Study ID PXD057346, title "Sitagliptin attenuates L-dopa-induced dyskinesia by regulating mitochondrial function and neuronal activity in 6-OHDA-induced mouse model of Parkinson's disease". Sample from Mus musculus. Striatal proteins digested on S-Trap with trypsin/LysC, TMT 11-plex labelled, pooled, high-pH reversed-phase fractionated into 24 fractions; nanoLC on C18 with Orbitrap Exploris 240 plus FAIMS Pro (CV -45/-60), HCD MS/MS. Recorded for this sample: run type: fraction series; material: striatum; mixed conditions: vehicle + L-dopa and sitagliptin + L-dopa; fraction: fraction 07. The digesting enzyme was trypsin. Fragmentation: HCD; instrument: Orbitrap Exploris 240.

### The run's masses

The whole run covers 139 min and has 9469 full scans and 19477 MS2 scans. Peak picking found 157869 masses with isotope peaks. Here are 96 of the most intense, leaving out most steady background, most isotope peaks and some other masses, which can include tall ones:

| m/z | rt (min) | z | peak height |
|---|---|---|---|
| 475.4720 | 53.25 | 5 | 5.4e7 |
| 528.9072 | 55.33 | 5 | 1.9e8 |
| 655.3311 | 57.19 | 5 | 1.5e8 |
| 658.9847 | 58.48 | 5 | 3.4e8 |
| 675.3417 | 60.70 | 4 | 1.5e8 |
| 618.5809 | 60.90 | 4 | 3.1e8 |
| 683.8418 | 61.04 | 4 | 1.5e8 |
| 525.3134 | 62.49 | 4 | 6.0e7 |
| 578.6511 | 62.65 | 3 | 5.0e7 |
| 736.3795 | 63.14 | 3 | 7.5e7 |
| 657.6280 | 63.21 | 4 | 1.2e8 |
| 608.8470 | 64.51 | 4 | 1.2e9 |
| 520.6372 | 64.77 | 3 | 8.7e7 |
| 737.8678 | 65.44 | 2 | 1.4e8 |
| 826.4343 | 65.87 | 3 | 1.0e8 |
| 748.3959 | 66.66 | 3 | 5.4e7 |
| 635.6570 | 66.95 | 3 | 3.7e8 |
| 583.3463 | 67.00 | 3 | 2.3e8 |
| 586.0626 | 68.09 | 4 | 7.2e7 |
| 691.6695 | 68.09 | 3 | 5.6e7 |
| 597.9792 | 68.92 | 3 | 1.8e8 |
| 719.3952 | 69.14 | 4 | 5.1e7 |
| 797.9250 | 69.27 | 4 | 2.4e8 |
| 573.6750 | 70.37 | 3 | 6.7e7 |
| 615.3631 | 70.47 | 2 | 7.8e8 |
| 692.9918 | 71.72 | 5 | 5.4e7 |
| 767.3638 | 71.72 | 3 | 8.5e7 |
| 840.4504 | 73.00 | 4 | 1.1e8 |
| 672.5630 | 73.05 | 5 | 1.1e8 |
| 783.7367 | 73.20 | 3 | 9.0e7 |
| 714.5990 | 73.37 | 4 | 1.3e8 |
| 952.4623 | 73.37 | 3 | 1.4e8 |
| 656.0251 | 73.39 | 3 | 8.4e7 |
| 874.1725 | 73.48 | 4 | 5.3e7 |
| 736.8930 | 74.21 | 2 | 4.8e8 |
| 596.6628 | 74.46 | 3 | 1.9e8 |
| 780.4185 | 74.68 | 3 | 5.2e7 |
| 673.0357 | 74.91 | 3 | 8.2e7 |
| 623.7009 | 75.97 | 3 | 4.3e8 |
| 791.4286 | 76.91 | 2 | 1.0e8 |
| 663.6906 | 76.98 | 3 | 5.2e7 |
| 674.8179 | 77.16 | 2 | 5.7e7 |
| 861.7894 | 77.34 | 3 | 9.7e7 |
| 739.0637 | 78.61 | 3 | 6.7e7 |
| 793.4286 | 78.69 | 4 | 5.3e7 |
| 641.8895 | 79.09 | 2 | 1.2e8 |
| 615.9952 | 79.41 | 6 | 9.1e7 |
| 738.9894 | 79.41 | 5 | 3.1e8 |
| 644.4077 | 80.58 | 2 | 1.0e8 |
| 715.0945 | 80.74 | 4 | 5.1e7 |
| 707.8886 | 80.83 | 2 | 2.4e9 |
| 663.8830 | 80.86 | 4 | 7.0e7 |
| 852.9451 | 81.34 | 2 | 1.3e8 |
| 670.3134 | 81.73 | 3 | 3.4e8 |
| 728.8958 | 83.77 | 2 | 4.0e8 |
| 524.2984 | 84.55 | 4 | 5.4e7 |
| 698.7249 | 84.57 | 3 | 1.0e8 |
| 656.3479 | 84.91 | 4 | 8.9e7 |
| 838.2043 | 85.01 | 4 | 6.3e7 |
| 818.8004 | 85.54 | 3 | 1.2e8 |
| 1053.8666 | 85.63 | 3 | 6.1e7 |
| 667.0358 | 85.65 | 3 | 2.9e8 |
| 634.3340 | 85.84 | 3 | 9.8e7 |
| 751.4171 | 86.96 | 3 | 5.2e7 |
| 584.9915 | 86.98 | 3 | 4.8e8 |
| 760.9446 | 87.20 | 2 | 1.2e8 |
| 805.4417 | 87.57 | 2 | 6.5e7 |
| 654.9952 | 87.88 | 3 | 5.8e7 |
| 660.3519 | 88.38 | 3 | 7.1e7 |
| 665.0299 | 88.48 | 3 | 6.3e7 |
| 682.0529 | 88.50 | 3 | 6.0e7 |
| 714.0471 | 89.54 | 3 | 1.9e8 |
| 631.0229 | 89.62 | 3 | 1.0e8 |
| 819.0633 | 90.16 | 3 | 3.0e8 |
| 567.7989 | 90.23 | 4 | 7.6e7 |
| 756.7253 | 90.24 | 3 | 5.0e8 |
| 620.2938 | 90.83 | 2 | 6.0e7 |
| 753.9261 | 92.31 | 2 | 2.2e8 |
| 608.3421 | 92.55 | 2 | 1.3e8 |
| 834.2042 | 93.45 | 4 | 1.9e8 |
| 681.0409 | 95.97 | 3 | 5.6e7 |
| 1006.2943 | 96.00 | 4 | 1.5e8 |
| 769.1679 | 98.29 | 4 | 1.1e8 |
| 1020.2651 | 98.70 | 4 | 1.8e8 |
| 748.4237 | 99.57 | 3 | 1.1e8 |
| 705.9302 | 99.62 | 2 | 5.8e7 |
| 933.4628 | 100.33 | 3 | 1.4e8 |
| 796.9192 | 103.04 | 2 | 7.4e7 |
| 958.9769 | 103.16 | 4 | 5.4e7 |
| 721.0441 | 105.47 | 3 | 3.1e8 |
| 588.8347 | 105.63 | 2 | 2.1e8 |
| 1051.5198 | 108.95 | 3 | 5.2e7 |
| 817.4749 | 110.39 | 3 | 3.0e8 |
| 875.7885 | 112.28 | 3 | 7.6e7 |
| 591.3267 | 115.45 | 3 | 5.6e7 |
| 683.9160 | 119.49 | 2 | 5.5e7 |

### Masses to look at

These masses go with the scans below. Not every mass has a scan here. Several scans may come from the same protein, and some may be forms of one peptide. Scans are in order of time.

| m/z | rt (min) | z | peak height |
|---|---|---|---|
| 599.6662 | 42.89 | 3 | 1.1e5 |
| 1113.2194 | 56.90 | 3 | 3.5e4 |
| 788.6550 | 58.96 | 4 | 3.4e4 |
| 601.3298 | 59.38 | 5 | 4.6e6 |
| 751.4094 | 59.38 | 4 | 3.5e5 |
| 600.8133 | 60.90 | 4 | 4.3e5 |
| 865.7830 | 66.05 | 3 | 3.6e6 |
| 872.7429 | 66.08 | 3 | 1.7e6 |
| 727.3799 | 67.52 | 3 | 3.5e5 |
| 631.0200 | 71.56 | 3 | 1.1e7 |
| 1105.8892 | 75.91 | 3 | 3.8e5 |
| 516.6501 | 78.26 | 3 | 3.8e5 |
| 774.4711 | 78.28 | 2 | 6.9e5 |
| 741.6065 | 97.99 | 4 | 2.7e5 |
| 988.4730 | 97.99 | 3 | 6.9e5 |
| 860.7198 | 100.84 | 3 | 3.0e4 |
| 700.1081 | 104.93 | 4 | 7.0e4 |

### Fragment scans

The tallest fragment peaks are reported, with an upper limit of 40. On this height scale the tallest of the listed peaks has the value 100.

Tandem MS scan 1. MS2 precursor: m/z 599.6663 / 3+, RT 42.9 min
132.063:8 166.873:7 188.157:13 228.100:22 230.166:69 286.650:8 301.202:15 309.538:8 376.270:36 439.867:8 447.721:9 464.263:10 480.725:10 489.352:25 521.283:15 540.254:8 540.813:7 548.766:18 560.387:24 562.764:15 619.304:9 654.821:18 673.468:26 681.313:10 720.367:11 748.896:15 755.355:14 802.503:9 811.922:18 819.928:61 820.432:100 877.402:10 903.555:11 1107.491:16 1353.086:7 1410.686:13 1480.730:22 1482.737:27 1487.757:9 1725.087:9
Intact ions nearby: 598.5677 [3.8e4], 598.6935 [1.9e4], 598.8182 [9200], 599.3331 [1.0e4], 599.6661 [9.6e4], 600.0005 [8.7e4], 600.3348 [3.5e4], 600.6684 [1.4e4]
Fragment matches:
* 230.166 = tag ion
* 301.202 = b1
* 376.270 = y1
* 447.721 = b6²⁺
* 464.263 = b2
* 489.352 = y2
* 521.283 = b3
* 560.387 = y3
* 562.764 = b8²⁺
* 619.304 = b9²⁺
* 654.821 = b10²⁺
* 673.468 = y4
* 681.313 = b4
* 748.896 = y11²⁺
* 802.503 = y5
* 877.402 = b6-NH3
* 903.555 = y6
* 1107.491 = b8-NH3
Candidates, best first:
  [TMT6plex]-AYGC[Carbamidomethyl]GRTELAIK[TMT6plex]	very strong
Protein: Vacuolar protein sorting-associated protein 16 homolog (Vps16, Q920Q4)

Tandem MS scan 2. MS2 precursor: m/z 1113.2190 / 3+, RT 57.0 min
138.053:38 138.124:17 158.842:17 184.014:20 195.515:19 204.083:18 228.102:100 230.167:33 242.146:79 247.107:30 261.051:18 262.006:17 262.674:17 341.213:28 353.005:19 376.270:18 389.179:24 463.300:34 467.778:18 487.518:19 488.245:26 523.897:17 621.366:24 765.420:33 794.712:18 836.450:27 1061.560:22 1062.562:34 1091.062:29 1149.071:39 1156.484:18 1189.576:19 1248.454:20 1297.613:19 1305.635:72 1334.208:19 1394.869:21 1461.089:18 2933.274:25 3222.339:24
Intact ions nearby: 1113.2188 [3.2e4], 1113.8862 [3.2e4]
Fragment matches:
* 230.167 = tag ion
* 242.146 = b2
* 341.213 = b3
* 376.270 = y1
* 389.179 = int. M[Oxidation]IQ
* 463.300 = y2
* 488.245 = b4
* 621.366 = y4
* 765.420 = y6
* 836.450 = y7
* 1061.560 = y9
* 1091.062 = y19²⁺
Candidates, best first:
  LQVM[Oxidation]IQPSEDIVRPENGPEQPQAGSSASK[TMT6plex]	strong
Protein: Sodium- and chloride-dependent GABA transporter 1 (Slc6a1, P31648)

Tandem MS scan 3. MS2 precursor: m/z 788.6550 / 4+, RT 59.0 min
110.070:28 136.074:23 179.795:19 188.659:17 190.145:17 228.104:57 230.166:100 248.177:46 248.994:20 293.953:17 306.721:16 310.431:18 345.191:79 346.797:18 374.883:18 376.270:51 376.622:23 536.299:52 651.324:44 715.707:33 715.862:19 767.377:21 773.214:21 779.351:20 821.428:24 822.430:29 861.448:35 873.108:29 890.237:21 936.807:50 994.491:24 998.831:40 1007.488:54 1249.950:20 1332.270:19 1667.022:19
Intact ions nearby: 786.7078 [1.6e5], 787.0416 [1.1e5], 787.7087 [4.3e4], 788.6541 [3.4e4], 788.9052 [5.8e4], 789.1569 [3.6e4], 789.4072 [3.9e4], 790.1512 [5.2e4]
Fragment matches:
* 230.166 = tag ion
* 345.191 = b1
* 376.270 = y1
* 536.299 = y2
* 651.324 = y3
* 715.707 = b12³⁺
* 715.862 = b8²⁺
* 821.428 = y5
* 861.448 = y11²⁺
* 1007.488 = y7
Candidates, best first:
  [TMT6plex]-DPNC[Carbamidomethyl]K[TMT6plex]LEDK[TMT6plex]IEDGEAVDC[Carbamidomethyl]K[TMT6plex]	strong
Protein: Zinc finger protein 521 (Znf521, Q6KAS7)

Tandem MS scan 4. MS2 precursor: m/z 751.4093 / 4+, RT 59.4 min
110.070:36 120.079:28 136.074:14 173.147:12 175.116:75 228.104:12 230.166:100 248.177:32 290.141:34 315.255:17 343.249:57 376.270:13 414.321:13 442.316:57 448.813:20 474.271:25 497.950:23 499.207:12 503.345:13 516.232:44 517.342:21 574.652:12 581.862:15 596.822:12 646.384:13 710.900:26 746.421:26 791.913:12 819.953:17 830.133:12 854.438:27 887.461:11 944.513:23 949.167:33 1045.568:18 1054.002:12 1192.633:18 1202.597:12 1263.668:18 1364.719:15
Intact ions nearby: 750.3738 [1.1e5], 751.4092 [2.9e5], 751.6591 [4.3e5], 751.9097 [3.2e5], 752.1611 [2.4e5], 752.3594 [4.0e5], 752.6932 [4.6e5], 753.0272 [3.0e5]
Fragment matches:
* 110.070 = H immonium
* 120.079 = F immonium
* 175.116 = y1
* 230.166 = tag ion
* 290.141 = y2
* 315.255 = a1
* 343.249 = b1
* 414.321 = a2
* 442.316 = b2
* 448.813 = b4²⁺
* 474.271 = b8³⁺
* 497.950 = b9³⁺
* 499.207 = y4-NH3
* 516.232 = y4
* 517.342 = b5²⁺
* 581.862 = b6²⁺
* 596.822 = y8²⁺
* 646.384 = b7²⁺
* 710.900 = b8²⁺
* 746.421 = b9²⁺
* 791.913 = y12²⁺
* 819.953 = b10²⁺
* 854.438 = y18³⁺
* 887.461 = y19³⁺
* 1045.568 = y7
* 1054.002 = y16²⁺
* 1192.633 = y8
* 1263.668 = y9
* 1364.719 = y10
Candidates, best first:
  [TMT6plex]-LVPK[TMT6plex]HEEEAFTAFTAK[TMT6plex]PEDR	very strong
Protein: Small ribosomal subunit protein mS34 (Mrps34, Q9JIK9)

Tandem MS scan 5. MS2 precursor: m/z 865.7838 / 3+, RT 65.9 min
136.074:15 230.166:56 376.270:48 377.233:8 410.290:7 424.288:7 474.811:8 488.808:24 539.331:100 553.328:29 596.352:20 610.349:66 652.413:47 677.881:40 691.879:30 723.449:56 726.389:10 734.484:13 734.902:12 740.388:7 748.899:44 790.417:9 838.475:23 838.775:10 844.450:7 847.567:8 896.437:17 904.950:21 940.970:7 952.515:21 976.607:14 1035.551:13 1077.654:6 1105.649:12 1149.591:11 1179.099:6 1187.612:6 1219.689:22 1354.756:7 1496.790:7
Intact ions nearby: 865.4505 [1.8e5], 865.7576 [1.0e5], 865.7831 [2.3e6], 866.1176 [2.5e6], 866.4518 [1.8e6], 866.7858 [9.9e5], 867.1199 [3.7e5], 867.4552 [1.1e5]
Fragment matches:
* 136.074 = Y immonium
* 230.166 = tag ion
* 376.270 = y1
* 377.233 = b1
* 424.288 = b3²⁺
* 488.808 = b4²⁺
* 539.331 = y2
* 553.328 = b5²⁺
* 610.349 = b6²⁺
* 652.413 = y3
* 691.879 = b7²⁺
* 723.449 = y4
* 734.484 = b2
* 740.388 = b8-NH3²⁺
* 748.899 = b8²⁺
* 838.475 = y5
* 844.450 = prec-CH4SO³⁺
* 847.567 = b3
* 952.515 = y6
* 976.607 = b4
* 1035.551 = y7-CH4SO
* 1077.654 = a5
* 1105.649 = b5
* 1149.591 = y8-CH4SO
* 1219.689 = b6
* 1496.790 = b8
Candidates, best first:
  [TMT6plex]-FK[TMT6plex]LEENYNM[Oxidation]NDALYK[TMT6plex]	very strong
Protein: Serpin B6 (Serpinb6, Q60854)

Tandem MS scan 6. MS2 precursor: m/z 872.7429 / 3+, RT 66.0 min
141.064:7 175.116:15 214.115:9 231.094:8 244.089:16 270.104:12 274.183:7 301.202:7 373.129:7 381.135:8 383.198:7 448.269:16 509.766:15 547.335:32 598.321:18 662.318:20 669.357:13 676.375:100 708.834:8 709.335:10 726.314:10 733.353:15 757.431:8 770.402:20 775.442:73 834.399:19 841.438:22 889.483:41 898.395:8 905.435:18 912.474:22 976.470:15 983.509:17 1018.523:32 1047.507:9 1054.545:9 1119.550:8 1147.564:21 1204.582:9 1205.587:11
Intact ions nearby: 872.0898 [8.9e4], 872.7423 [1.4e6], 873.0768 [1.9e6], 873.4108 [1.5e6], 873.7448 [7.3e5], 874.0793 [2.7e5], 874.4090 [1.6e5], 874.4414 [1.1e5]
Fragment matches:
* 175.116 = y1
* 214.115 = int. VN
* 231.094 = int. TE
* 244.089 = int. NE
* 274.183 = y2
* 301.202 = b1
* 373.129 = int. NEE
* 448.269 = b2
* 547.335 = b3
* 662.318 = y6-CH4SO
* 676.375 = b4
* 726.314 = y6
* 733.353 = y7-CH4SO
* 757.431 = b5-H2O
* 775.442 = b5
* 834.399 = y8-CH4SO
* 889.483 = b6
* 898.395 = y8
* 905.435 = y9-CH4SO
* 976.470 = y10-CH4SO
* 1018.523 = b7
* 1047.507 = y11-CH4SO
* 1147.564 = b8
* 1204.582 = b9
* 1205.587 = b9 iso1
Candidates, best first:
  [TMT6plex]-AFVEVNEEGTEAAAATAGM[Oxidation]M[Oxidation]TVR	very strong
Protein: Serpin B6 (Serpinb6, Q60854)

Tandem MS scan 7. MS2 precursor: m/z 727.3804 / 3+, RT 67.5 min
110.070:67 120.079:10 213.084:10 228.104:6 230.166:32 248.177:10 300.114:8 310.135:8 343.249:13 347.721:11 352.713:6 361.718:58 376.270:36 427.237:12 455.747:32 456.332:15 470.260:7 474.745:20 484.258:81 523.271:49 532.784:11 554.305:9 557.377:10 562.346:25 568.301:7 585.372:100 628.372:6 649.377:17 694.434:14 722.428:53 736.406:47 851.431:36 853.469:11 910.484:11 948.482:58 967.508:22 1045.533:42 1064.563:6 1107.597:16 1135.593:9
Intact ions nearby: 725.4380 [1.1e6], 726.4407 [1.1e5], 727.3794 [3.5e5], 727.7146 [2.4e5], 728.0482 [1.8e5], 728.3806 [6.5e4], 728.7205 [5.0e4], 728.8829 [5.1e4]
Fragment matches:
* 110.070 = H immonium
* 213.084 = int. PD
* 230.166 = tag ion
* 300.114 = int. PDS
* 310.135 = int. PPD
* 343.249 = b1
* 352.713 = b4-H2O²⁺
* 361.718 = b4²⁺
* 376.270 = y1
* 427.237 = b5²⁺
* 455.747 = b6²⁺
* 456.332 = b2
* 474.745 = y6²⁺
* 484.258 = b7²⁺
* 523.271 = y7²⁺
* 532.784 = b8²⁺
* 557.377 = a3
* 562.346 = y2
* 568.301 = b9²⁺
* 585.372 = b3
* 649.377 = y3
* 694.434 = a4
* 722.428 = b4
* 736.406 = y4
* 851.431 = y5
* 853.469 = b5
* 910.484 = b6
* 948.482 = y6
* 967.508 = b7
* 1045.533 = y7
* 1064.563 = b8
* 1107.597 = a9
* 1135.593 = b9
Candidates, best first:
  [TMT6plex]-LLEHMGGPAPPDSSWK[TMT6plex]	very strong
Protein: Glutamate carboxypeptidase 2 (Folh1, O35409)

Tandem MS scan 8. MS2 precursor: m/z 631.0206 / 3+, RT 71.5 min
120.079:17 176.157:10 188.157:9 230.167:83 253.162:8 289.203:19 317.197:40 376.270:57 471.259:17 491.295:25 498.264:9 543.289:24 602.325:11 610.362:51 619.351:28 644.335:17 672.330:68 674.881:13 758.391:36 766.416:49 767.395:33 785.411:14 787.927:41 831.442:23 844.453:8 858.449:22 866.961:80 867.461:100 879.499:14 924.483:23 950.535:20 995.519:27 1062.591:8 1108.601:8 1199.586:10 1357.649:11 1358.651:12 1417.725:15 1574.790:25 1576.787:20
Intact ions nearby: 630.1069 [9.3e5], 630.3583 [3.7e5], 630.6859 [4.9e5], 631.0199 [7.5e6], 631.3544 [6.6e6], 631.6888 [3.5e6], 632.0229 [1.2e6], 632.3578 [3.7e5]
Fragment matches:
* 120.079 = F immonium
* 230.167 = tag ion
* 289.203 = a1
* 317.197 = b1
* 376.270 = y1
* 471.259 = b6²⁺
* 491.295 = y2
* 498.264 = b7-NH3²⁺
* 543.289 = b3
* 602.325 = y3-NH3
* 610.362 = y8²⁺
* 619.351 = y3
* 644.335 = a4
* 672.330 = b4
* 674.881 = y9²⁺
* 758.391 = b11²⁺
* 766.416 = y4
* 767.395 = b5-H2O
* 785.411 = b5
* 787.927 = y11²⁺
* 879.499 = y5
* 924.483 = b6-NH3
* 950.535 = y6
* 995.519 = b7-NH3
* 1108.601 = b8-NH3
Candidates, best first:
  [TMT6plex]-SPEELRAIFQDK[TMT6plex]	very strong
Protein: Thiosulfate sulfurtransferase (Tst, P52196)

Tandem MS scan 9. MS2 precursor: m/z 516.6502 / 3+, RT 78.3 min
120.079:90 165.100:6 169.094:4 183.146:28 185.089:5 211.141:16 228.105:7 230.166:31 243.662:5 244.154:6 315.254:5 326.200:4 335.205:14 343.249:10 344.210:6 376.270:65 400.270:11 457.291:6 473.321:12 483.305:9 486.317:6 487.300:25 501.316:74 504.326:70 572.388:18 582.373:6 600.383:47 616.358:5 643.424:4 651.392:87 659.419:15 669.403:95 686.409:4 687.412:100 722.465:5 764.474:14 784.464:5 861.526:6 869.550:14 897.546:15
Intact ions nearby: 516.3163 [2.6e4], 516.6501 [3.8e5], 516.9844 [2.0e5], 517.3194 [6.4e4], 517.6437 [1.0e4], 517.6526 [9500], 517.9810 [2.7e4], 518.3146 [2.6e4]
Fragment matches:
* 120.079 = F immonium
* 183.146 = int. PL-CO
* 185.089 = int. SP
* 211.141 = int. PL
* 230.166 = tag ion
* 244.154 = y2-NH3²⁺
* 315.254 = a1
* 326.200 = y3²⁺
* 343.249 = b1
* 376.270 = y1
* 400.270 = b2
* 473.321 = a3
* 483.305 = b3-H2O
* 486.317 = y2-H2O
* 487.300 = y2-NH3
* 501.316 = b3
* 504.326 = y2
* 572.388 = a4
* 582.373 = b4-H2O
* 600.383 = b4
* 651.392 = y3
* 659.419 = a5
* 669.403 = b5-H2O
* 687.412 = b5
* 764.474 = y4
* 784.464 = b6
* 861.526 = y5
* 869.550 = a7
* 897.546 = b7
Candidates, best first:
  [TMT6plex]-IGTVSPLFQK[TMT6plex]	very strong
Protein: Methionine--tRNA ligase, cytoplasmic (Mars1, Q68FL6)

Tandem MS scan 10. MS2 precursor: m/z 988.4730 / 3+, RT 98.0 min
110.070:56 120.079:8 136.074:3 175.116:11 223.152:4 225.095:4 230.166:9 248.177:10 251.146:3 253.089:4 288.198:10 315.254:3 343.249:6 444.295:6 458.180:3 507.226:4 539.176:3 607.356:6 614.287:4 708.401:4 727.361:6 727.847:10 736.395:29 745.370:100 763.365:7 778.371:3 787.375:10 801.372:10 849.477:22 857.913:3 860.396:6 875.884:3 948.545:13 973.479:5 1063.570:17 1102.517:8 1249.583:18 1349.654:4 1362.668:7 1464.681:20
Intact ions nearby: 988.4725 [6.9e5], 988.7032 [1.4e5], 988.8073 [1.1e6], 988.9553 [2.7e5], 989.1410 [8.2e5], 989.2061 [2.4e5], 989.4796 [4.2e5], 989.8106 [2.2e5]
Fragment matches:
* 110.070 = H immonium
* 120.079 = F immonium
* 136.074 = Y immonium
* 175.116 = y1
* 223.152 = int. HL-CO
* 225.095 = int. DH-CO
* 230.166 = tag ion
* 251.146 = int. HL
* 253.089 = int. DH
* 288.198 = y2
* 315.254 = a1
* 343.249 = b1
* 444.295 = b2
* 458.180 = int. PSSGE
* 607.356 = b3
* 708.401 = a4
* 727.361 = y7-H2O
* 736.395 = b4
* 745.370 = y7
* 801.372 = b12²⁺
* 849.477 = b5
* 857.913 = b13²⁺
* 860.396 = y8
* 948.545 = b6
* 973.479 = y9
* 1063.570 = b7
* 1102.517 = y10
* 1249.583 = y11
* 1349.654 = b10
* 1362.668 = y12
* 1464.681 = b11
Candidates, best first:
  [TMT6plex]-LTYEIVDGNDDHLFEIDPSSGEIR	very strong
Protein: Protocadherin 17 (Pcdh17, Q5HZI5)

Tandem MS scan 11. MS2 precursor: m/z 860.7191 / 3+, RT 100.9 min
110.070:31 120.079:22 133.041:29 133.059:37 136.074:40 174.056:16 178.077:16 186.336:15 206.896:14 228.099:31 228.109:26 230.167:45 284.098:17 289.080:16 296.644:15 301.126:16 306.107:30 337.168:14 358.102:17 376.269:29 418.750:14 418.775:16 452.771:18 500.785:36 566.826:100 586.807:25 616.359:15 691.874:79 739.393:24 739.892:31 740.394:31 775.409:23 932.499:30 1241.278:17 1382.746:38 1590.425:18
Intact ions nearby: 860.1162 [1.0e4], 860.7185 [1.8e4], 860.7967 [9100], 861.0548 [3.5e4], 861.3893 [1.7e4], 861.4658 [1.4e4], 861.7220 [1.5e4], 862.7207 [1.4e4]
Fragment matches:
* 120.079 = F immonium
* 133.041 = C(cam) immonium
* 136.074 = Y immonium
* 174.056 = b1
* 230.167 = tag ion
* 289.080 = b2
* 376.269 = y1
* 500.785 = y6²⁺
* 586.807 = y8²⁺
* 691.874 = y10²⁺
* 739.892 = y11-H2O²⁺
* 740.394 = y11-H2O²⁺ iso1
* 1382.746 = y10
Candidates, best first:
  [Acetyl]-MDC[Carbamidomethyl]YTANWNPLGDSAFYRK[TMT6plex]	strong
Protein: Vacuolar protein sorting-associated protein 16 homolog (Vps16, Q920Q4)

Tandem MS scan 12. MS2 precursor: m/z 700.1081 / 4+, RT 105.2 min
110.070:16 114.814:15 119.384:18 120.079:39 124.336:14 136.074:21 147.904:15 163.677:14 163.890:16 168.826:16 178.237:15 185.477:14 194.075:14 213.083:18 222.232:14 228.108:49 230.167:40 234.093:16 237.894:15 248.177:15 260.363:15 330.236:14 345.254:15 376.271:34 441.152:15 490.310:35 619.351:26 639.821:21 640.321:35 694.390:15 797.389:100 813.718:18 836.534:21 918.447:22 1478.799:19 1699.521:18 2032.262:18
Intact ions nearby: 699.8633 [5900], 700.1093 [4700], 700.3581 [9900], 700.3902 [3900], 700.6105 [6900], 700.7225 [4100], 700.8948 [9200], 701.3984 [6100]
Fragment matches:
* 120.079 = F immonium
* 230.167 = tag ion
* 376.271 = y1
* 490.310 = y2
* 619.351 = y3
* 639.821 = b9²⁺
* 797.389 = b12²⁺
* 918.447 = b14²⁺
Candidates, best first:
  [TMT6plex]-FLSRDVDSEISDLETEIENK[TMT6plex]	strong
Protein: Structural maintenance of chromosomes protein 6 (Smc6, Q924W5)

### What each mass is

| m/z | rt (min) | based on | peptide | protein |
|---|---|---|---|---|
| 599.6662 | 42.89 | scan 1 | [TMT6plex]-AYGC[Carbamidomethyl]GRTELAIK[TMT6plex] | Vps16 |
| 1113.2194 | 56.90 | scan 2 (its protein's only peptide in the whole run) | LQVM[Oxidation]IQPSEDIVRPENGPEQPQAGSSASK[TMT6plex] | Slc6a1 (rests on one peptide) |
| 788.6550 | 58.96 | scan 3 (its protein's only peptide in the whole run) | [TMT6plex]-DPNC[Carbamidomethyl]K[TMT6plex]LEDK[TMT6plex]IEDGEAVDC[Carbamidomethyl]K[TMT6plex] | Znf521 (rests on one peptide) |
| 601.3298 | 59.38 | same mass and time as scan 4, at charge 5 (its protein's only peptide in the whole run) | [TMT6plex]-LVPK[TMT6plex]HEEEAFTAFTAK[TMT6plex]PEDR | Mrps34 (rests on one peptide) |
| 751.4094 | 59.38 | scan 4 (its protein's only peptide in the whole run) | [TMT6plex]-LVPK[TMT6plex]HEEEAFTAFTAK[TMT6plex]PEDR | Mrps34 (rests on one peptide) |
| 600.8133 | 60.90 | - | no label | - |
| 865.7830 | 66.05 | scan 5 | [TMT6plex]-FK[TMT6plex]LEENYNM[Oxidation]NDALYK[TMT6plex] | Serpinb6 |
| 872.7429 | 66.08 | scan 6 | [TMT6plex]-AFVEVNEEGTEAAAATAGM[Oxidation]M[Oxidation]TVR | Serpinb6 |
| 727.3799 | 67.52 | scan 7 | [TMT6plex]-LLEHMGGPAPPDSSWK[TMT6plex] | Folh1 |
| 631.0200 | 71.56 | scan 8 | [TMT6plex]-SPEELRAIFQDK[TMT6plex] | Tst |
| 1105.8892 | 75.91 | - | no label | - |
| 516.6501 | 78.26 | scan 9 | [TMT6plex]-IGTVSPLFQK[TMT6plex] | Mars1 |
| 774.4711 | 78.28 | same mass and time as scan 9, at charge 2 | [TMT6plex]-IGTVSPLFQK[TMT6plex] | Mars1 |
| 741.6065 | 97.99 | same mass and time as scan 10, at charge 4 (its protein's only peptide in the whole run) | [TMT6plex]-LTYEIVDGNDDHLFEIDPSSGEIR | Pcdh17 (rests on one peptide) |
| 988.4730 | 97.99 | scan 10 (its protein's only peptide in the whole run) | [TMT6plex]-LTYEIVDGNDDHLFEIDPSSGEIR | Pcdh17 (rests on one peptide) |
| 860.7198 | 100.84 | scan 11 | [Acetyl]-MDC[Carbamidomethyl]YTANWNPLGDSAFYRK[TMT6plex] | Vps16 |
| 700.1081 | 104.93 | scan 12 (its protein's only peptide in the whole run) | [TMT6plex]-FLSRDVDSEISDLETEIENK[TMT6plex] | Smc6 (rests on one peptide) |

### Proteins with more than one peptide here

- Scans 1 and 11: 2 peptides of Vacuolar protein sorting-associated protein 16 homolog (Vps16, Q920Q4). These scans cover residues 1-19 and 526-537 of its 839 residues.
- Scans 5 and 6: 2 peptides of Serpin B6 (Serpinb6, Q60854). These scans cover residues 276-290 and 321-343 of its 378 residues.